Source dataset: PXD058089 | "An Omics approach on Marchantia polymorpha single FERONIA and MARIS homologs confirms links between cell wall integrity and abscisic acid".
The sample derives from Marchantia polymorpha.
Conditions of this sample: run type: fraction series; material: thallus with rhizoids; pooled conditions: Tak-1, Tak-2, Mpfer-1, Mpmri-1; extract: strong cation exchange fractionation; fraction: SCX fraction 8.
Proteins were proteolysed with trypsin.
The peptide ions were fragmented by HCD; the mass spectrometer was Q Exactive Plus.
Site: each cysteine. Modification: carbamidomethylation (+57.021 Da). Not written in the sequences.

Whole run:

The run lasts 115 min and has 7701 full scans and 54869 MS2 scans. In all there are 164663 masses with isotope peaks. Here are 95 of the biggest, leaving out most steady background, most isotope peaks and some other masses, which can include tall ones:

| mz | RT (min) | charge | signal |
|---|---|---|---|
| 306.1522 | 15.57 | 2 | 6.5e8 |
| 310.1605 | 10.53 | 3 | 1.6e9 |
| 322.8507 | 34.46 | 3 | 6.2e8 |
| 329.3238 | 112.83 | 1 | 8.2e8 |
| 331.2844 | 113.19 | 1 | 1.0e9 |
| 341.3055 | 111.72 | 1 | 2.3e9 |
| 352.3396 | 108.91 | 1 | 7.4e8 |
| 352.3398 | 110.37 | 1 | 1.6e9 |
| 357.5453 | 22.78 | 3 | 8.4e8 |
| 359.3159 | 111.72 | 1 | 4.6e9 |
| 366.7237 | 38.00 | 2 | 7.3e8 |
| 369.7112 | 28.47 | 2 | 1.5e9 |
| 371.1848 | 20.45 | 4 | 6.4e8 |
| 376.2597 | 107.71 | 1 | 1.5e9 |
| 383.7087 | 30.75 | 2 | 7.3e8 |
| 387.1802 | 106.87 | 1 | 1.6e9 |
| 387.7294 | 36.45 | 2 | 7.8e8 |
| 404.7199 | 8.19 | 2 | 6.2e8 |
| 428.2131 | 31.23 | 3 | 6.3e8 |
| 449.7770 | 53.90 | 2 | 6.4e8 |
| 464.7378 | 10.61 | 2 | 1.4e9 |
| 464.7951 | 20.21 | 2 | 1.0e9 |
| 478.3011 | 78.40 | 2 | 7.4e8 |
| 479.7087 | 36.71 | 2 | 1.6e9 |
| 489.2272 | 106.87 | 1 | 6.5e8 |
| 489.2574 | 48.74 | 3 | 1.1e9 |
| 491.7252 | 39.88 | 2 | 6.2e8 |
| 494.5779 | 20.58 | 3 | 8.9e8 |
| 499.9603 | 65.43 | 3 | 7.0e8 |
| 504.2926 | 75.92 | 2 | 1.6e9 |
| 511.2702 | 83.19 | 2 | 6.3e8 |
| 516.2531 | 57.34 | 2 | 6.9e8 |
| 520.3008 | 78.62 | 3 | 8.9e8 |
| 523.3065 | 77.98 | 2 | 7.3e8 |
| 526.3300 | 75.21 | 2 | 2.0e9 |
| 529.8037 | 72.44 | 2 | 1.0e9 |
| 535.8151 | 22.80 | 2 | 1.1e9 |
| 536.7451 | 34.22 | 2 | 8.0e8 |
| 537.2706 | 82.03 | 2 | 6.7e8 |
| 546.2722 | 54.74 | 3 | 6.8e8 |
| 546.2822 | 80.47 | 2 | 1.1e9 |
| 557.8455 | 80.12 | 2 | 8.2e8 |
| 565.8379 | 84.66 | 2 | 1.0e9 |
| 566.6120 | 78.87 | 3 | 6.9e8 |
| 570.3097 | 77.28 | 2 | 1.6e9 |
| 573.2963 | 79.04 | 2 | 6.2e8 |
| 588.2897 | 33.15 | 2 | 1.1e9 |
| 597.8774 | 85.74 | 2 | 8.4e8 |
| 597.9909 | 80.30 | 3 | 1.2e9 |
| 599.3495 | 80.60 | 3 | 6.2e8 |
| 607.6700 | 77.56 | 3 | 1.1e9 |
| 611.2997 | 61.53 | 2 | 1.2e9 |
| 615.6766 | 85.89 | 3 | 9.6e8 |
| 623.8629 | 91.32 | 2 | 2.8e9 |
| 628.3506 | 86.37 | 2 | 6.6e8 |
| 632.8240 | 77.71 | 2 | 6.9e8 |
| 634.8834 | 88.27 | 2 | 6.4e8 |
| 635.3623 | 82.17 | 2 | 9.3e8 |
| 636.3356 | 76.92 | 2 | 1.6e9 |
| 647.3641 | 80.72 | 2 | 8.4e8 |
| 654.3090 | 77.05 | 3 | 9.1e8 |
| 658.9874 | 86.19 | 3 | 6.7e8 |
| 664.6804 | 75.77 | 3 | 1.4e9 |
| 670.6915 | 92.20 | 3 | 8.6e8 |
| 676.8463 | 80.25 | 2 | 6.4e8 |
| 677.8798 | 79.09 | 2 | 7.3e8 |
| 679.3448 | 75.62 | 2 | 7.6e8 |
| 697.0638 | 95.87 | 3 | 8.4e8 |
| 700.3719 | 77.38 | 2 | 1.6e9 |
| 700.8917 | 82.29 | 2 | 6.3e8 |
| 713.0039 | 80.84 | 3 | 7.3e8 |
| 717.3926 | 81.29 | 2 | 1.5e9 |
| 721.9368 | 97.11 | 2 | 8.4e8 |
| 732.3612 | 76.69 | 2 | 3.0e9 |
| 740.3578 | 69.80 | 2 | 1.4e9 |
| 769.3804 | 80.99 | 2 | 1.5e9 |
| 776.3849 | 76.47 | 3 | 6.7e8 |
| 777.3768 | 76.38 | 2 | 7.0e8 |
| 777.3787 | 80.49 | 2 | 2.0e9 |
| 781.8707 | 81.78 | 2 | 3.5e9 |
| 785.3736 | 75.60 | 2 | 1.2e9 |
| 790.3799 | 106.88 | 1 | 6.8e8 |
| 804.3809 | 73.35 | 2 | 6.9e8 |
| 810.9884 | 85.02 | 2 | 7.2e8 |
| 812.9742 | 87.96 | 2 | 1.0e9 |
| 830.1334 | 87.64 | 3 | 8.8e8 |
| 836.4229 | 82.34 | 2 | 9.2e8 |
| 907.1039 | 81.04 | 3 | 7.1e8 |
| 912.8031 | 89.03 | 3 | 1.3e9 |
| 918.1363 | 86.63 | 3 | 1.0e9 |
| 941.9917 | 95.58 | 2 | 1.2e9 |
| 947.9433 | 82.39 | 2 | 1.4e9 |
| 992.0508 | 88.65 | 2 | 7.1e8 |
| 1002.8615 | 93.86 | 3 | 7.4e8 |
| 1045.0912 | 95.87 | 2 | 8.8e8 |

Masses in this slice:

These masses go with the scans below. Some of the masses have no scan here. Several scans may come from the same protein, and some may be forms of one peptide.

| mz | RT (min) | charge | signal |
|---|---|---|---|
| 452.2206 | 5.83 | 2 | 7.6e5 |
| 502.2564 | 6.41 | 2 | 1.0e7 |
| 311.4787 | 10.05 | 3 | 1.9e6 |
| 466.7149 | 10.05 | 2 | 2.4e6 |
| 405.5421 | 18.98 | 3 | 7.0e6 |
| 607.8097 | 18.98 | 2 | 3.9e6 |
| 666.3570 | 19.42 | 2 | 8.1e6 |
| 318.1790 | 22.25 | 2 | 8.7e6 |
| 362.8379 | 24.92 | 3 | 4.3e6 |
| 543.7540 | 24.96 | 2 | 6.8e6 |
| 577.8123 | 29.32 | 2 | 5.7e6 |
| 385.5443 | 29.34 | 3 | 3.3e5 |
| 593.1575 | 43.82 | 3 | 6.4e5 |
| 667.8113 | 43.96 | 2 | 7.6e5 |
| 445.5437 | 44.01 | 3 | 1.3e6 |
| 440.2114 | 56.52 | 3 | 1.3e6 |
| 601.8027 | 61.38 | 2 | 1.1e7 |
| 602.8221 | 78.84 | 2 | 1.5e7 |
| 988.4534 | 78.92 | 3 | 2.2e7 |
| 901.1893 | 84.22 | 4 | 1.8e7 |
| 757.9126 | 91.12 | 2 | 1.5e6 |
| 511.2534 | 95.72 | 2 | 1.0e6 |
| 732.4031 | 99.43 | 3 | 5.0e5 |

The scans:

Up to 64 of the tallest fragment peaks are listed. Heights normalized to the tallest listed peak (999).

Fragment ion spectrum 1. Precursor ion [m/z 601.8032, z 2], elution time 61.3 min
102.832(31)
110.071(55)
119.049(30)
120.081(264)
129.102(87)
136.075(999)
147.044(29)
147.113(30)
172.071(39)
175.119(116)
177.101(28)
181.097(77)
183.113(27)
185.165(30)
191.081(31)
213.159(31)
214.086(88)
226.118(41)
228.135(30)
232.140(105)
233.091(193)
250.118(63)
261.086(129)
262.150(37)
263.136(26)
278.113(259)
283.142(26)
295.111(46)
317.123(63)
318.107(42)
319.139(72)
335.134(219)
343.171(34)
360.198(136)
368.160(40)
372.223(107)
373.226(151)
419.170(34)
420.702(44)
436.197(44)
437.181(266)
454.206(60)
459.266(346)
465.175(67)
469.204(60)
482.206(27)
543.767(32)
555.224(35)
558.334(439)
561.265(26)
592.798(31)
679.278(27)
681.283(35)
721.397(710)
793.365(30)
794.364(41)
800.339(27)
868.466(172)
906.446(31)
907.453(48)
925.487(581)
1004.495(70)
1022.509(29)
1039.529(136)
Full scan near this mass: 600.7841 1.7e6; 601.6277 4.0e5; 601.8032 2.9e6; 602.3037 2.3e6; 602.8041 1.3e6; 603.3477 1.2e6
Leading candidate: YNGFYVVQGR
Reliability: almost certain
Also possible: none close
Ion assignments:
120.081 imm F
136.075 imm Y
172.071 internal NG
175.119 y1
228.135 internal VQ
232.140 y2
250.118 a2
261.086 b2-17
278.113 b2
317.123 b3-18
318.107 b3-17
319.139 internal NGF
335.134 b3
343.171 y3-17
360.198 y3
368.160 internal GFY
454.206 a4
459.266 y4
465.175 b4-17
482.206 b4
558.334 y5
592.798 p-18^2+
721.397 y6
868.466 y7
925.487 y8
1022.509 y9-17
1039.529 y9

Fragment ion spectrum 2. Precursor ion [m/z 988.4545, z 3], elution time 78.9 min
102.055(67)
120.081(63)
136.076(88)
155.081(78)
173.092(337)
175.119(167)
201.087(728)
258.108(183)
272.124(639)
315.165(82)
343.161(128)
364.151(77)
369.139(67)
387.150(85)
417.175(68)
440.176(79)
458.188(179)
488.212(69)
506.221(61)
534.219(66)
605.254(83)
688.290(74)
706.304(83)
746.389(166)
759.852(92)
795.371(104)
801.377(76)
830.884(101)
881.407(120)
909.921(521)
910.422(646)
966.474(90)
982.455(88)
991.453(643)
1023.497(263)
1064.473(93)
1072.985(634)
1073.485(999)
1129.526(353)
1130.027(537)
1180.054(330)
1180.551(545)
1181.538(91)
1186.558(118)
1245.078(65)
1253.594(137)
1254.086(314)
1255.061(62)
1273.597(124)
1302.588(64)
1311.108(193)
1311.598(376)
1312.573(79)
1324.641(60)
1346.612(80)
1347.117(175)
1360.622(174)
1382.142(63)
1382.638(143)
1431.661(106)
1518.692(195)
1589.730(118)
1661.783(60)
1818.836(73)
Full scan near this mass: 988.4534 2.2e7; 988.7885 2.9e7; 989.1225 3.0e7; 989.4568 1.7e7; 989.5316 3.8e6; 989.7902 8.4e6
Leading candidate: AEAADFTLYYGTAASASSYGGYGGNTNKR
Reliability: almost certain
Also possible: none close
Ion assignments:
102.055 imm E
120.081 imm F
136.076 imm Y
173.092 a2
175.119 y1
201.087 b2
258.108 internal AAD
272.124 b3
315.165 a4
343.161 b4
364.151 internal DFT
387.150 internal EAAD
440.176 b5-18
458.188 b5
605.254 b6
688.290 b7-18
706.304 b7
746.389 y7
759.852 y15^2+
795.371 y16^2+
801.377 b8-18
830.884 y17^2+
881.407 y18^2+
909.921 y19^2+
910.422 y19^2+ iso1
966.474 y9
982.455 b9
991.453 y20^2+
1023.497 y10
1064.473 y21-17^2+
1072.985 y21^2+
1073.485 y21^2+ iso1
1129.526 y22^2+
1130.027 y22^2+ iso1
1180.054 y23^2+
1180.551 y23^2+ iso1
1186.558 y11
1245.078 y24-17^2+
1253.594 y24^2+
1254.086 y24^2+ iso1
1273.597 y12
1302.588 y25-17^2+
1311.108 y25^2+
1346.612 y26^2+
1347.117 y26^2+ iso1
1360.622 y13
1382.142 y27^2+
1382.638 y27^2+ iso1
1431.661 y14
1518.692 y15
1589.730 y16
1818.836 y19

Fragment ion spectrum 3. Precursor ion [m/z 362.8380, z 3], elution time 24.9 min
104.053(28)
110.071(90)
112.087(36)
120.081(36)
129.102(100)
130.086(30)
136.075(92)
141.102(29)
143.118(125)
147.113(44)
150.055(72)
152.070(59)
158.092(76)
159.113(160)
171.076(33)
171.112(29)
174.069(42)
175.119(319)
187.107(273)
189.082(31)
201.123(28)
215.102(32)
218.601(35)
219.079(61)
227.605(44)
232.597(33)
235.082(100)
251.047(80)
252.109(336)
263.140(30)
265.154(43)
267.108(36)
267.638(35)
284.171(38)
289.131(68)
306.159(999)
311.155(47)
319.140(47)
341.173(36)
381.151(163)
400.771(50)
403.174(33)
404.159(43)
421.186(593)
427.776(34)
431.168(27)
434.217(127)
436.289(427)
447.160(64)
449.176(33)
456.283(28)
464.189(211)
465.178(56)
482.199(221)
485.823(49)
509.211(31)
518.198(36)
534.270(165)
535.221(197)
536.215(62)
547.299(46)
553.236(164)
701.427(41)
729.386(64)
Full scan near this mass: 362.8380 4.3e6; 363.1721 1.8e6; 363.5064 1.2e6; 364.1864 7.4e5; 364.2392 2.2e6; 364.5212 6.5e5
Leading candidate: NHETALDMR
Reliability: almost certain
Also possible: none close
Ion assignments:
104.053 imm M
110.071 imm H
112.087 imm R-17
158.092 y1-17
175.119 y1
232.597 b4-18^2+
235.082 b2-17
252.109 b2
267.108 internal HE
267.638 y4^2+
289.131 y2-17
306.159 y2
381.151 b3
403.174 y3-18
404.159 y3-17
421.186 y3
464.189 b4-18
482.199 b4
534.270 y4
535.221 b5-18
553.236 b5

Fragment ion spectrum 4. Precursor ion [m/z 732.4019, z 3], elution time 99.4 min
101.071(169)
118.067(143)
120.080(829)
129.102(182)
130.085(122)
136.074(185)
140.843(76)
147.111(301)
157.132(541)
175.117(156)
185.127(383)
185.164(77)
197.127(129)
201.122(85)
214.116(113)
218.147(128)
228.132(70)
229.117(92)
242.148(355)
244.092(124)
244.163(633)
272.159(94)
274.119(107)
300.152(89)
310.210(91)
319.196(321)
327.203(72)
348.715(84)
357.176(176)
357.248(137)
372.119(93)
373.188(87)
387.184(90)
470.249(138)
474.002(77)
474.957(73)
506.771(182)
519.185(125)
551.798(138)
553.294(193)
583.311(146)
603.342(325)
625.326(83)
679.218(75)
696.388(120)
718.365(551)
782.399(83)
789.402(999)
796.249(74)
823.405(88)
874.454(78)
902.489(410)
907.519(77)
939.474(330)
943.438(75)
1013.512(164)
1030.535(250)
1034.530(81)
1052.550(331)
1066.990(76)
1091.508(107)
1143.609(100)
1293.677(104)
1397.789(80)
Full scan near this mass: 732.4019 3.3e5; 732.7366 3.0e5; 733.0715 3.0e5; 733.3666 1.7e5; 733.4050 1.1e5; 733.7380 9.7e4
Leading candidate: ALSDPVLQDILQLADGNITAK
Reliability: almost certain
Also possible: none close
Ion assignments:
101.071 imm Q
129.102 y1-18
130.085 y1-17
147.111 y1
157.132 a2
185.127 b2
197.127 internal PV
201.122 y2-17
218.147 y2
228.132 internal NI
229.117 internal DI
242.148 internal LQ
244.092 internal QD
244.163 a3
272.159 b3
300.152 internal LAD
310.210 internal PVL
319.196 y3
357.176 internal LQD
387.184 b4
506.771 y10-18^2+
553.294 internal PVLQD
583.311 b6
603.342 y6
696.388 b7
718.365 y7
789.402 y8
902.489 y9
939.474 b9
1013.512 y10-17
1030.535 y10
1034.530 b10-18
1052.550 b10
1143.609 y11
1293.677 b12

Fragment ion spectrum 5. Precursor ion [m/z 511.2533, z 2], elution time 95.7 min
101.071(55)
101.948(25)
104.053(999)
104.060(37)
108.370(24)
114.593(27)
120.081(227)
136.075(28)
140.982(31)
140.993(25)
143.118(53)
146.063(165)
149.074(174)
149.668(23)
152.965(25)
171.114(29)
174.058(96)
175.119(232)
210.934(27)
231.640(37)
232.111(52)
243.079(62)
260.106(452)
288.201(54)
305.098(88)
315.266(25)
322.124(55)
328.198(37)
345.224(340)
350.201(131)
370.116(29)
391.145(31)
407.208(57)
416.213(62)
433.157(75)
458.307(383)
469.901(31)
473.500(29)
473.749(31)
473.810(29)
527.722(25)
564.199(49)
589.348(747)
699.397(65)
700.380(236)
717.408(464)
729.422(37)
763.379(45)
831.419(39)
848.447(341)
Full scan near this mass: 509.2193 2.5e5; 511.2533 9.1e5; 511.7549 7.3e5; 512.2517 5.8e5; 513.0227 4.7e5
Leading candidate: [+42.0106]-MMQMLGLR
Reliability: almost certain
Also possible: none close
Ion assignments:
101.071 imm Q
104.053 imm M
143.118 internal LG-28
146.063 a1
171.114 internal LG
174.058 b1
175.119 y1
232.111 internal MQ-28
260.106 internal MQ
288.201 y2
305.098 b2
328.198 y3-17
345.224 y3
391.145 internal MQM
416.213 y7-17^2+
433.157 b3
458.307 y4
564.199 b4
589.348 y5
700.380 y6-17
717.408 y6
831.419 y7-17
848.447 y7

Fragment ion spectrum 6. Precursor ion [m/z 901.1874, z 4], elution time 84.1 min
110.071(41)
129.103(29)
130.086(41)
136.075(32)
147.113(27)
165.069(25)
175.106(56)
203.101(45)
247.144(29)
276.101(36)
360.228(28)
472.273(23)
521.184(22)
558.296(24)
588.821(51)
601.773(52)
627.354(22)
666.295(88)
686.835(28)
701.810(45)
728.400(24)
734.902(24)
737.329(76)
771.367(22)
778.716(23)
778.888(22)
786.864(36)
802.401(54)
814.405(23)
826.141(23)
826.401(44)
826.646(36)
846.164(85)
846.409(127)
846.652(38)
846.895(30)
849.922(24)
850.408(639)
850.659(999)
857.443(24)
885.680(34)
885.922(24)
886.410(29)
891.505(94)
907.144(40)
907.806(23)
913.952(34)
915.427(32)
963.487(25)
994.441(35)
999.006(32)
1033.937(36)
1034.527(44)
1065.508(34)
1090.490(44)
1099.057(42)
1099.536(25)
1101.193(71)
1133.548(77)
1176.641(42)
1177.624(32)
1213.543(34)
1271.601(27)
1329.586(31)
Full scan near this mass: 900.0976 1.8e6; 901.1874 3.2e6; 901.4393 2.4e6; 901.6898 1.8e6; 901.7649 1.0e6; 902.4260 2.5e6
Leading candidate: TTPPEENALQDAHEAAVQAALATYNHEAVGTGAPR via the M+1 peak
Reliability: more likely than not
Also possible: TTPPEEN[+0.9840]ALQDAHEAAVQAALATYNHEAVGTGAPR [less likely]
A deamidated peptide is hard to tell from a heavier isotope of the unmodified one.
Ion assignments under the best match:
110.071 imm H
136.075 imm Y
175.106 a2
203.101 b2
558.296 y6
686.835 y13^2+
728.400 y8
778.716 y23^3+
778.888 y15^2+
802.401 y24^3+
814.405 y16^2+
826.141 y32^4+
849.922 y17^2+
850.408 y33^4+
850.659 y33^4+ iso1
857.443 y9
913.952 y18^2+
915.427 b26^3+
963.487 y19^2+
999.006 y20^2+
1034.527 y21^2+
1099.057 y22^2+
1101.193 y32^3+
1133.548 y33^3+
1271.601 y12

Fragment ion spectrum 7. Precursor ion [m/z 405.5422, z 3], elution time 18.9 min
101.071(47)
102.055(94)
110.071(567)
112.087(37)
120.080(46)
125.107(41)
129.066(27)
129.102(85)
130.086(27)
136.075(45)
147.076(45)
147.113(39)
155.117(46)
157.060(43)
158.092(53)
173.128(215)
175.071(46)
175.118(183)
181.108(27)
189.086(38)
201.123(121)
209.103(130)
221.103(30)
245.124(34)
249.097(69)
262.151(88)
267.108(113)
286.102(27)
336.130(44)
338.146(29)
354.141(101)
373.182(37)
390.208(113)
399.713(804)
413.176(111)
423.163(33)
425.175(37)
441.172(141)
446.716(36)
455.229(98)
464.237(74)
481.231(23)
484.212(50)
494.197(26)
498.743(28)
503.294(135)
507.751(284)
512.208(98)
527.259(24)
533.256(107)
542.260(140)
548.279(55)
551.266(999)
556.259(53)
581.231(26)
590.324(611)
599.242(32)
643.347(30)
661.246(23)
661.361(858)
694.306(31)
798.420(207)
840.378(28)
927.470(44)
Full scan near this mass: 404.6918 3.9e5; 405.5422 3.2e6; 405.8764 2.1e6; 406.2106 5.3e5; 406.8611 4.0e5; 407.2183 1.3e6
Leading candidate: LSSEHASLQSR
Reliability: almost certain
Also possible: none close
Ion assignments:
101.071 imm Q
102.055 imm E
110.071 imm H
112.087 imm R-17
147.076 internal SS-28
157.060 internal SS-18
158.092 y1-17
173.128 a2
175.071 internal SS
175.118 y1
181.108 internal HA-28
201.123 b2
209.103 internal HA
245.124 y2-17
249.097 internal EH-18
262.151 y2
267.108 internal EH
336.130 internal SEH-18
338.146 internal EHA
354.141 internal SEH
373.182 y3-17
390.208 y3
399.713 y7^2+
425.175 internal SEHA
441.172 internal SSEH
455.229 y8-18^2+
464.237 y8^2+
498.743 y9-18^2+
503.294 y4
507.751 y9^2+
542.260 y10-18^2+
551.266 y10^2+
590.324 y5
643.347 y6-18
661.361 y6
798.420 y7
927.470 y8

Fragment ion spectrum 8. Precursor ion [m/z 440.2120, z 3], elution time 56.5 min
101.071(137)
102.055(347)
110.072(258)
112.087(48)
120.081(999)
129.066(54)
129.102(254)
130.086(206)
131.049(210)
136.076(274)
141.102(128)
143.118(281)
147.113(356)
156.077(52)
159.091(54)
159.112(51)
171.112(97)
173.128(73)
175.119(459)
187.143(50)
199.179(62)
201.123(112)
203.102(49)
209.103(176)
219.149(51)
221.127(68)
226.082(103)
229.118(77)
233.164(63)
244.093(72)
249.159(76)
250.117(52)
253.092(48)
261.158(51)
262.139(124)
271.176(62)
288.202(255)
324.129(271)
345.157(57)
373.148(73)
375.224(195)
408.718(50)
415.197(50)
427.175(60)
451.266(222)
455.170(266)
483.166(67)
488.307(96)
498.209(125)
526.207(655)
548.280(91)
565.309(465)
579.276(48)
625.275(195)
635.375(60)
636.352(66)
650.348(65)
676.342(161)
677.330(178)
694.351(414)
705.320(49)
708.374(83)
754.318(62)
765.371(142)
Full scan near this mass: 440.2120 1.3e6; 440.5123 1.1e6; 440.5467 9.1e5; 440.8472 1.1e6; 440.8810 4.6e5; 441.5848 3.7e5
Leading candidate: AHDMAVENYLR
Reliability: almost certain
Also possible: none close
Ion assignments:
102.055 imm E
110.072 imm H
112.087 imm R-17
136.076 imm Y
143.118 internal AV-28
171.112 internal AV
175.119 y1
201.123 internal VE-28
209.103 b2
226.082 internal EN-18
229.118 internal VE
244.093 internal EN
253.092 internal HD
271.176 y2-17
288.202 y2
324.129 b3
427.175 a4
451.266 y3
455.170 b4
498.209 a5
526.207 b5
548.280 y4-17
565.309 y4
625.275 b6
676.342 y5-18
677.330 y5-17
694.351 y5
754.318 b7

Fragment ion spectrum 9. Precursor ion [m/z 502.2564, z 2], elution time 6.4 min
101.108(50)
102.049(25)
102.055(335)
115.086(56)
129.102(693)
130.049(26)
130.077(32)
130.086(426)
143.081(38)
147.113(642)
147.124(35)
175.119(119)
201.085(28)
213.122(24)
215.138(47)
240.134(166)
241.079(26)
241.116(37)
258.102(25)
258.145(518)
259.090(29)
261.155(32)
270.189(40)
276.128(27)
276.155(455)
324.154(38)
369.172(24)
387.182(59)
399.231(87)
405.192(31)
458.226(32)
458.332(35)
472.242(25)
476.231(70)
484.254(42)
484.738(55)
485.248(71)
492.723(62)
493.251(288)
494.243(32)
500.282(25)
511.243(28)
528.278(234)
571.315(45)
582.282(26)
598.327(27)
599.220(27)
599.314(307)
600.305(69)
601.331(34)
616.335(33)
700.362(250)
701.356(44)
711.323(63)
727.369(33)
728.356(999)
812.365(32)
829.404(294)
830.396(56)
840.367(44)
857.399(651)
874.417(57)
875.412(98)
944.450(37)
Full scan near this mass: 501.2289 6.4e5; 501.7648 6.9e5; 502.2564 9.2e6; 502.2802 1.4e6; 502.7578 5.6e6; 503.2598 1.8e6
Leading candidate: RLEEAEEK
Reliability: almost certain
Also possible: none close
Ion assignments:
101.108 imm K
102.055 imm E
129.102 y1-18
130.086 y1-17
147.113 y1
201.085 internal EA
258.145 y2-18
259.090 internal EE
270.189 b2
276.155 y2
399.231 b3
458.226 y4-18
476.231 y4
493.251 p-18^2+
500.282 a4
528.278 b4
571.315 a5
582.282 b5-17
599.314 b5
700.362 a6
711.323 b6-17
728.356 b6
829.404 a7
840.367 b7-17
857.399 b7

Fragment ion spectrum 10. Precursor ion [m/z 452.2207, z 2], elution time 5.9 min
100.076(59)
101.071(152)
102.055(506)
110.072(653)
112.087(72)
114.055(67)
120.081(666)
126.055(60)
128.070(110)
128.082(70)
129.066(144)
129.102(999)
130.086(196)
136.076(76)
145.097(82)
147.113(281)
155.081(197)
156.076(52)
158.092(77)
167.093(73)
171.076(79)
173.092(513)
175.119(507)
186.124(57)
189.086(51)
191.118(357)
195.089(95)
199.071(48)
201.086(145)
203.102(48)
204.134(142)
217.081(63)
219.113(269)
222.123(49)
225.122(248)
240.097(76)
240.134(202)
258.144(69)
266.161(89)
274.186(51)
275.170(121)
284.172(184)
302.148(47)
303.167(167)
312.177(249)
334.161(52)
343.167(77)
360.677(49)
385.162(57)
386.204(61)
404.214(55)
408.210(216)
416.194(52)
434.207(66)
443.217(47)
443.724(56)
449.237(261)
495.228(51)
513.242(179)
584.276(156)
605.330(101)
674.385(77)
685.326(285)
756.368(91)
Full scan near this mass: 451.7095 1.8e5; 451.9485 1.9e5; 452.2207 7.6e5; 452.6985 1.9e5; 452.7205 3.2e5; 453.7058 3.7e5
Leading candidate: FATAGGDHK
Reliability: almost certain
Also possible: none close
Ion assignments:
110.072 imm H
120.081 imm F
129.102 y1-18
130.086 y1-17
147.113 y1
191.118 a2
219.113 b2
266.161 y2-18
284.172 y2
302.148 b3-18
334.161 y7-18^2+
343.167 y7^2+
443.217 p-18^2+
495.228 y5-18
513.242 y5
584.276 y6
685.326 y7
756.368 y8

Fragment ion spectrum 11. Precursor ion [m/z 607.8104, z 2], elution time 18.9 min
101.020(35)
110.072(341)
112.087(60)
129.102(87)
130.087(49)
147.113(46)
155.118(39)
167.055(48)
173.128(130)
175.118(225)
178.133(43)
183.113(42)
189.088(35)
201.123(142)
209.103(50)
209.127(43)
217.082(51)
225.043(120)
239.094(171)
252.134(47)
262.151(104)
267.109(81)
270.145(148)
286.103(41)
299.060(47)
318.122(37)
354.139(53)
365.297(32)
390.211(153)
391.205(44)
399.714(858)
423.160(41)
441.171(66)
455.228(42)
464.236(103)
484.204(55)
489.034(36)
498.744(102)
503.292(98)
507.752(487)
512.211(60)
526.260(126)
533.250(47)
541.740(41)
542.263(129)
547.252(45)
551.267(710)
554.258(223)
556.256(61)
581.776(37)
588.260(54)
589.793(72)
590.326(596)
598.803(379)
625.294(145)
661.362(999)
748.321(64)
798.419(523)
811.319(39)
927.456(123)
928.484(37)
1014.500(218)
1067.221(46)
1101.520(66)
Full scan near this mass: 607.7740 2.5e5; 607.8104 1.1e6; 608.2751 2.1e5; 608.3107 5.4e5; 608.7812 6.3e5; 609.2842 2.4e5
The same neutral mass as scan 7, in a different charge state and at about the same time. Shared peaks include that scan's y5, y6, y7, y7^2+, y8, y8^2+, y9^2+ and y10^2+.
Leading candidate: LSSEHASLQSR
Reliability: almost certain
Also possible: none close
Ion assignments:
110.072 imm H
112.087 imm R-17
173.128 a2
175.118 y1
183.113 b2-18
189.088 internal SE-28
201.123 b2
209.103 internal HA
217.082 internal SE
262.151 y2
267.109 internal EH
270.145 b3-18
354.139 internal SEH
390.211 y3
391.205 y7-17^2+
399.714 y7^2+
441.171 internal SSEH
455.228 y8-18^2+
464.236 y8^2+
498.744 y9-18^2+
503.292 y4
507.752 y9^2+
526.260 a5
542.263 y10-18^2+
551.267 y10^2+
554.258 b5
590.326 y5
598.803 p-18^2+
625.294 b6
661.362 y6
798.419 y7
927.456 y8
1014.500 y9
1101.520 y10

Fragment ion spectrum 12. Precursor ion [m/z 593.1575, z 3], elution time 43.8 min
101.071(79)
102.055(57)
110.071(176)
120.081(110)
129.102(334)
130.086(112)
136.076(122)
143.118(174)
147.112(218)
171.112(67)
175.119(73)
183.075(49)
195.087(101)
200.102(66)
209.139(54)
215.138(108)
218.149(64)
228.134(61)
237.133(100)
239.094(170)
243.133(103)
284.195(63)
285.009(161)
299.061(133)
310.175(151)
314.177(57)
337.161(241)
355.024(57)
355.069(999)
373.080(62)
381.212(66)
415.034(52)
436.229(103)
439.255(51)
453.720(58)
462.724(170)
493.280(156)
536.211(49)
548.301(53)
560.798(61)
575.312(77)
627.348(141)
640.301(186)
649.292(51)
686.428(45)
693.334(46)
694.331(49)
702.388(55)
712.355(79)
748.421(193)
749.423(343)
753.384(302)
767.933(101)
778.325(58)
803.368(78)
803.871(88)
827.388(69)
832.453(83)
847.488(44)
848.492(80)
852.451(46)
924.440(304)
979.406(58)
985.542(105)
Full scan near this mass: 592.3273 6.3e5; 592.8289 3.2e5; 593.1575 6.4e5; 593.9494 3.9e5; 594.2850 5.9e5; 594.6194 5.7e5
Leading candidate: no confident match

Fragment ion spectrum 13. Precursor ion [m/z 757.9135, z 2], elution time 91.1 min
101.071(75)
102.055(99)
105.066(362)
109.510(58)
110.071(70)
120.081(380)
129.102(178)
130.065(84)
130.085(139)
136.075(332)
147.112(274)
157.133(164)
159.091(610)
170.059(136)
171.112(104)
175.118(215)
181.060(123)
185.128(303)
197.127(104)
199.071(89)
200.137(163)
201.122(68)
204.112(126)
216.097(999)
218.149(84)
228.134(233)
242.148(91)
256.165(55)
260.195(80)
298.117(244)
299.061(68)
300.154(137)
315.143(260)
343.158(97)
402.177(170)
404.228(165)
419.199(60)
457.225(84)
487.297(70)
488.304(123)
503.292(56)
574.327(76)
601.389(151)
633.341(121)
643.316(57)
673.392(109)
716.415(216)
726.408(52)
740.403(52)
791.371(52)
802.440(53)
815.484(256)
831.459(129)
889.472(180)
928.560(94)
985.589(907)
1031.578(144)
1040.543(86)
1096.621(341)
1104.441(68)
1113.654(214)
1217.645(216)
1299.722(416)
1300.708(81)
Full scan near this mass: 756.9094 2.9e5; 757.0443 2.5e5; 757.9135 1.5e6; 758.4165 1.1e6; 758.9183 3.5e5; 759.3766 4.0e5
Leading candidate: SQWQGLVDLDLIK
Reliability: almost certain
Also possible: none close
Ion assignments:
101.071 imm Q
129.102 y1-18
130.085 y1-17
147.112 y1
159.091 imm W
171.112 internal GL
199.071 b2-17
216.097 b2
260.195 y2
315.143 internal QW
402.177 b3
457.225 internal DLDL
488.304 y4
601.389 y5
716.415 y6
815.484 y7
928.560 y8
985.589 y9
1096.621 y10-17
1113.654 y10
1299.722 y11
Apparently also in the isolation window: REDGGYLDESFLSEVSAQLR, 3+, precursor 757.70. Ions: y1 175.118, y4 487.297, y5 574.327, y6 673.392, y7 802.440, y8 889.472

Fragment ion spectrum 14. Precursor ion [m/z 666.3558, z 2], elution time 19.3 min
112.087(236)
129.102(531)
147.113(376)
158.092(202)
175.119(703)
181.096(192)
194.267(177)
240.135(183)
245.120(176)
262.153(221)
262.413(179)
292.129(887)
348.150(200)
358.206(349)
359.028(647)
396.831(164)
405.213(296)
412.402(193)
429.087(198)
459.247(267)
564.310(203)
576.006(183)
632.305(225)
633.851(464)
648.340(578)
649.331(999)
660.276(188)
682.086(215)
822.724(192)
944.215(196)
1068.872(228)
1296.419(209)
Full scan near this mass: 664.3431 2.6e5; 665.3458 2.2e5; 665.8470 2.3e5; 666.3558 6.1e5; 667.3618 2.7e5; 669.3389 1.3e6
Leading candidate: no confident match

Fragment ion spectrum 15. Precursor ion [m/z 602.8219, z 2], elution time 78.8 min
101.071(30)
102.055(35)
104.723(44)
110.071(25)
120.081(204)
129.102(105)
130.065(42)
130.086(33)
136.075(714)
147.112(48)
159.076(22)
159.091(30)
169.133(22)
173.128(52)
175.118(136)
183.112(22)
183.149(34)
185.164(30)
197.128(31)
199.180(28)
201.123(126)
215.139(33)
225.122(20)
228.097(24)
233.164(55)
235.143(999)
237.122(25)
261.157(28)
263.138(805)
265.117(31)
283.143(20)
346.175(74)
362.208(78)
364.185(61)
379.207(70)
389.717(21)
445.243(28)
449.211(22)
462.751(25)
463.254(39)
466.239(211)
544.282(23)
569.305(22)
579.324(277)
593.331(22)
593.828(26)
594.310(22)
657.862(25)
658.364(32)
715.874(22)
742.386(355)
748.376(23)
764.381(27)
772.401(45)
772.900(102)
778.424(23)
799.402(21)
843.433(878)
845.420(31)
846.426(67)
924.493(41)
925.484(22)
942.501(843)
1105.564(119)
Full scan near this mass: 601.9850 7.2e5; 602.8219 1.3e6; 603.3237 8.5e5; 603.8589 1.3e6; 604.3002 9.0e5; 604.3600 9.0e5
Leading candidate: VYVTYLSGFR
Reliability: almost certain
Also possible: none close
Ion assignments:
120.081 imm F
136.075 imm Y
173.128 internal VT-28
175.118 y1
183.112 internal VT-18
201.123 internal VT
235.143 a2
237.122 internal TY-28
263.138 b2
265.117 internal TY
346.175 internal YVT-18
362.208 b3
364.185 internal YVT
379.207 y3
445.243 b4-18
449.211 y4-17
462.751 y8-18^2+
463.254 b4
466.239 y4
544.282 y9-18^2+
579.324 y5
594.310 p-17^2+
742.386 y6
843.433 y7
924.493 y8-18
942.501 y8
1105.564 y9

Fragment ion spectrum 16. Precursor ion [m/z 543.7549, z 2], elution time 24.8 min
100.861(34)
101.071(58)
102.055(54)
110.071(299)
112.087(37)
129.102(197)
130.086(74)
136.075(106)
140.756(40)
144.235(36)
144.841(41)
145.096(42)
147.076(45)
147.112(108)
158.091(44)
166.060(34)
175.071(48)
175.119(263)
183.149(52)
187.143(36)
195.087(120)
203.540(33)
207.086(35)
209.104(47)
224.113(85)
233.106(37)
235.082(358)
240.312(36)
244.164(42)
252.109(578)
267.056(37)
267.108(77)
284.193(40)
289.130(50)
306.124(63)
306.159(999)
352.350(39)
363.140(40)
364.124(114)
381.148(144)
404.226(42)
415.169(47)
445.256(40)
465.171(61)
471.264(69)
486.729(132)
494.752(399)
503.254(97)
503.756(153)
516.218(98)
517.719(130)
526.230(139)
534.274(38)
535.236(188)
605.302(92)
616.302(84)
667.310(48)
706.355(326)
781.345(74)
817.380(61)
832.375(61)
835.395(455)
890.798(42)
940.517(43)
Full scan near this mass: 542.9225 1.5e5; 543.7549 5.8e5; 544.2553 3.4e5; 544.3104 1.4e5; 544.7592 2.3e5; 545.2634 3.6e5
The same neutral mass as scan 3, at another charge and at about the same time. Recurring here: that scan's b2, b3, y1, y2 and y4.
Leading candidate: NHETALDMR
Reliability: almost certain
Also possible: none close
Ion assignments:
102.055 imm E
110.071 imm H
112.087 imm R-17
158.091 y1-17
175.119 y1
224.113 a2
235.082 b2-17
252.109 b2
267.108 internal HE
289.130 y2-17
306.159 y2
363.140 b3-18
364.124 b3-17
381.148 b3
465.171 b4-17
486.729 y8^2+
534.274 y4
535.236 p-17^2+
605.302 y5
706.355 y6
781.345 b7
817.380 y7-18
835.395 y7

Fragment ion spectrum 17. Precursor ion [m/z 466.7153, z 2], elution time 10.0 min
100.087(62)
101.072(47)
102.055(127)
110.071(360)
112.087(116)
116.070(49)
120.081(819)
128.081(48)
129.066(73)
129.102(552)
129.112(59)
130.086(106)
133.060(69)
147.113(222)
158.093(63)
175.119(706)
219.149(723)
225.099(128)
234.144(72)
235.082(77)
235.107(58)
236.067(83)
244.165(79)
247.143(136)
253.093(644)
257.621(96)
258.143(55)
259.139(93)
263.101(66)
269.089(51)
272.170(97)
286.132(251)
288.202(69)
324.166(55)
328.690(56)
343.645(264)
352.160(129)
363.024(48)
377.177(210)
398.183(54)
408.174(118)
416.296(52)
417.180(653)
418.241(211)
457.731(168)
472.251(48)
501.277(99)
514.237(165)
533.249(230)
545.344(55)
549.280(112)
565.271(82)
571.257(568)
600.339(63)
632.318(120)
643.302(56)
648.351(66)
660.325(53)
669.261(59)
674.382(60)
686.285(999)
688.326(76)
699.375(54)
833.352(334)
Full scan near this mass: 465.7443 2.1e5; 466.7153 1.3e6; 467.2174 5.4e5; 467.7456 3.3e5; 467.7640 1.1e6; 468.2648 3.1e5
Leading candidate: VFDGHSDR
Reliability: almost certain
Also possible: none close
Ion assignments:
110.071 imm H
112.087 imm R-17
120.081 imm F
129.112 imm R
158.093 y1-17
175.119 y1
219.149 a2
225.099 internal HS
235.107 internal FD-28
247.143 b2
257.621 y4^2+
263.101 internal FD
286.132 y5^2+
343.645 y6^2+
377.177 y3
408.174 y7-18^2+
417.180 y7^2+
514.237 y4
571.257 y5
669.261 y6-17
686.285 y6
833.352 y7

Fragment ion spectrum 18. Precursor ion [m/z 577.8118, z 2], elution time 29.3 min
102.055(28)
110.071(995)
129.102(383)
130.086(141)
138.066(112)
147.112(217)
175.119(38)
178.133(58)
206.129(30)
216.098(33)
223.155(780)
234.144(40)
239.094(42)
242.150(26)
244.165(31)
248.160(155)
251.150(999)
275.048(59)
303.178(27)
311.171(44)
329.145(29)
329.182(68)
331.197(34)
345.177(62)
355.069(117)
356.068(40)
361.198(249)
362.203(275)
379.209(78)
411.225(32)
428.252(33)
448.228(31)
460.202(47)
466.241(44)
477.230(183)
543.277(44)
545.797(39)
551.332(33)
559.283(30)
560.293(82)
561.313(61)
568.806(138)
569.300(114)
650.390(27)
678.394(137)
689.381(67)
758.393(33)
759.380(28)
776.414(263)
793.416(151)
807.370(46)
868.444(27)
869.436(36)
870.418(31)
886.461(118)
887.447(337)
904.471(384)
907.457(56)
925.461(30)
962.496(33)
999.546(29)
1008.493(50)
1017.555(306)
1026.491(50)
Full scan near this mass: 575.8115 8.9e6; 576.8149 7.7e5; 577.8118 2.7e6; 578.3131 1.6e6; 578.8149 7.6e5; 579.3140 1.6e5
Leading candidate: HLQSLVDNTK
Reliability: almost certain
Also possible: none close
Ion assignments:
110.071 imm H
129.102 y1-18
130.086 y1-17
147.112 y1
216.098 internal QS
223.155 a2
242.150 internal LQ
248.160 y2
251.150 b2
311.171 internal LQS-18
329.145 internal VDN
329.182 internal LQS
345.177 y3-17
361.198 b3-18
362.203 y3
379.209 b3
428.252 internal QSLV
448.228 b4-18
460.202 y4-17
466.241 b4
477.230 y4
561.313 b5-18
568.806 p-18^2+
569.300 p-17^2+
678.394 b6
689.381 y6
758.393 y7-18
759.380 y7-17
776.414 y7
793.416 b7
886.461 y8-18
887.447 y8-17
904.471 y8
907.457 b8
999.546 y9-18
1017.555 y9

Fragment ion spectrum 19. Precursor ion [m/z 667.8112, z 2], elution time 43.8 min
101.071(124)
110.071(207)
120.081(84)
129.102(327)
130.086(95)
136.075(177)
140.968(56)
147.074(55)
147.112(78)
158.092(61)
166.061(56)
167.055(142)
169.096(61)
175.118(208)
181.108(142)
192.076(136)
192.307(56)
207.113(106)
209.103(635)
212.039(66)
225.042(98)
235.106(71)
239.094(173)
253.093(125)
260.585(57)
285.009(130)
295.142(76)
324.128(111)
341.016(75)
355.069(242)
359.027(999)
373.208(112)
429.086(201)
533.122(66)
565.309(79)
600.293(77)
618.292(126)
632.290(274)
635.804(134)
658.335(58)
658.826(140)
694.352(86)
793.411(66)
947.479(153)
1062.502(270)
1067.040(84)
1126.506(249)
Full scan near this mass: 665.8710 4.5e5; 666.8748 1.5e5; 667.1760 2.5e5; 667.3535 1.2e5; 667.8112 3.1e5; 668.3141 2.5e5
Relative to scan 8, this peptide measures about 15.99 Da heavier. The peaks in common include that scan's b2, b3, y1, y4 and y5.
Leading candidate: AHDM[+15.9949]AVENYLR
Reliability: almost certain
Also possible: none close
Ion assignments:
110.071 imm H
136.075 imm Y
158.092 y1-17
175.118 y1
181.108 a2
209.103 b2
324.128 b3
565.309 y4
600.293 y10-64^2+
632.290 y10^2+
694.352 y5
793.411 y6
1126.506 y9

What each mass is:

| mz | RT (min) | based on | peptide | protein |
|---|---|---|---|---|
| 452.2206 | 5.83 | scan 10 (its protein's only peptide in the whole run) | FATAGGDHK | Protein HIRA (A0A176VSY3) (rests on one peptide) |
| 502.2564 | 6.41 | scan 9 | RLEEAEEK | GB1/RHD3-type G domain-containing protein (A0AAF6BDQ5) |
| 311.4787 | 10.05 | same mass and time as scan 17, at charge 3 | VFDGHSDR | Small-subunit processome Utp21 domain-containing protein (A0AAF6B0I2) |
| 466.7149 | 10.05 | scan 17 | VFDGHSDR | Small-subunit processome Utp21 domain-containing protein (A0AAF6B0I2) |
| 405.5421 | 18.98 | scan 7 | LSSEHASLQSR | GB1/RHD3-type G domain-containing protein (A0AAF6BDQ5) |
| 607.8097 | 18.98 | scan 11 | LSSEHASLQSR | GB1/RHD3-type G domain-containing protein (A0AAF6BDQ5) |
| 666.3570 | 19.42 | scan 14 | not assigned | - |
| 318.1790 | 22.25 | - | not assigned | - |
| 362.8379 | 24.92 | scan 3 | NHETALDMR | GB1/RHD3-type G domain-containing protein (A0AAF6BDQ5) |
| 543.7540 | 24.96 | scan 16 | NHETALDMR | GB1/RHD3-type G domain-containing protein (A0AAF6BDQ5) |
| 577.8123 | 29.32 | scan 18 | HLQSLVDNTK | GB1/RHD3-type G domain-containing protein (A0AAF6BDQ5) |
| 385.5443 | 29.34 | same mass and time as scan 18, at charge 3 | HLQSLVDNTK | GB1/RHD3-type G domain-containing protein (A0AAF6BDQ5) |
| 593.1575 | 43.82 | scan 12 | not assigned | - |
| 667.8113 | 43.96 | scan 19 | AHDM[+15.9949]AVENYLR | GB1/RHD3-type G domain-containing protein (A0AAF6BDQ5) |
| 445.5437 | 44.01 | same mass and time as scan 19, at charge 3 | AHDM[+15.9949]AVENYLR | GB1/RHD3-type G domain-containing protein (A0AAF6BDQ5) |
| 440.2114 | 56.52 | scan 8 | AHDMAVENYLR | GB1/RHD3-type G domain-containing protein (A0AAF6BDQ5) |
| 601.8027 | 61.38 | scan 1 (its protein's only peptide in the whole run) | YNGFYVVQGR | Dirigent protein (A0A176VGK4) (rests on one peptide) |
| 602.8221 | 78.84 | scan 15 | VYVTYLSGFR | PsbP C-terminal domain-containing protein (A0A176VY28) |
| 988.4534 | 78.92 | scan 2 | AEAADFTLYYGTAASASSYGGYGGNTNKR | PsbP C-terminal domain-containing protein (A0A176VY28) |
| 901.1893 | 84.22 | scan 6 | TTPPEENALQDAHEAAVQAALATYNHEAVGTGAPR via the M+1 peak (uncertain) | GB1/RHD3-type G domain-containing protein (A0AAF6BDQ5) |
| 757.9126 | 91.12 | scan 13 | SQWQGLVDLDLIK | Small-subunit processome Utp21 domain-containing protein (A0AAF6B0I2) |
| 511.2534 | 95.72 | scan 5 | [+42.0106]-MMQMLGLR | GB1/RHD3-type G domain-containing protein (A0AAF6BDQ5) |
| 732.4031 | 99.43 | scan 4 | ALSDPVLQDILQLADGNITAK | PsbP C-terminal domain-containing protein (A0A176VY28) |

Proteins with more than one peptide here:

- Scans 2, 4 and 15: 3 peptides of PsbP C-terminal domain-containing protein (AXG93_1823s1040, A0A176VY28). These scans cover residues 139-167, 209-218 and 231-251 of its 327 residues.
- Scans 3, 5, 6, 7, 8, 9, 11, 16, 18 and 19: 7 peptides of GB1/RHD3-type G domain-containing protein (Mp_5g01230, A0AAF6BDQ5). These scans cover residues 1-8, 373-383, 388-422, 630-640, 760-769, 799-806 and 960-968 of its 1095 residues.
- Scans 13 and 17: 2 peptides of Small-subunit processome Utp21 domain-containing protein (Mp_3g13780, A0AAF6B0I2). These scans cover residues 554-561 and 709-721 of its 919 residues.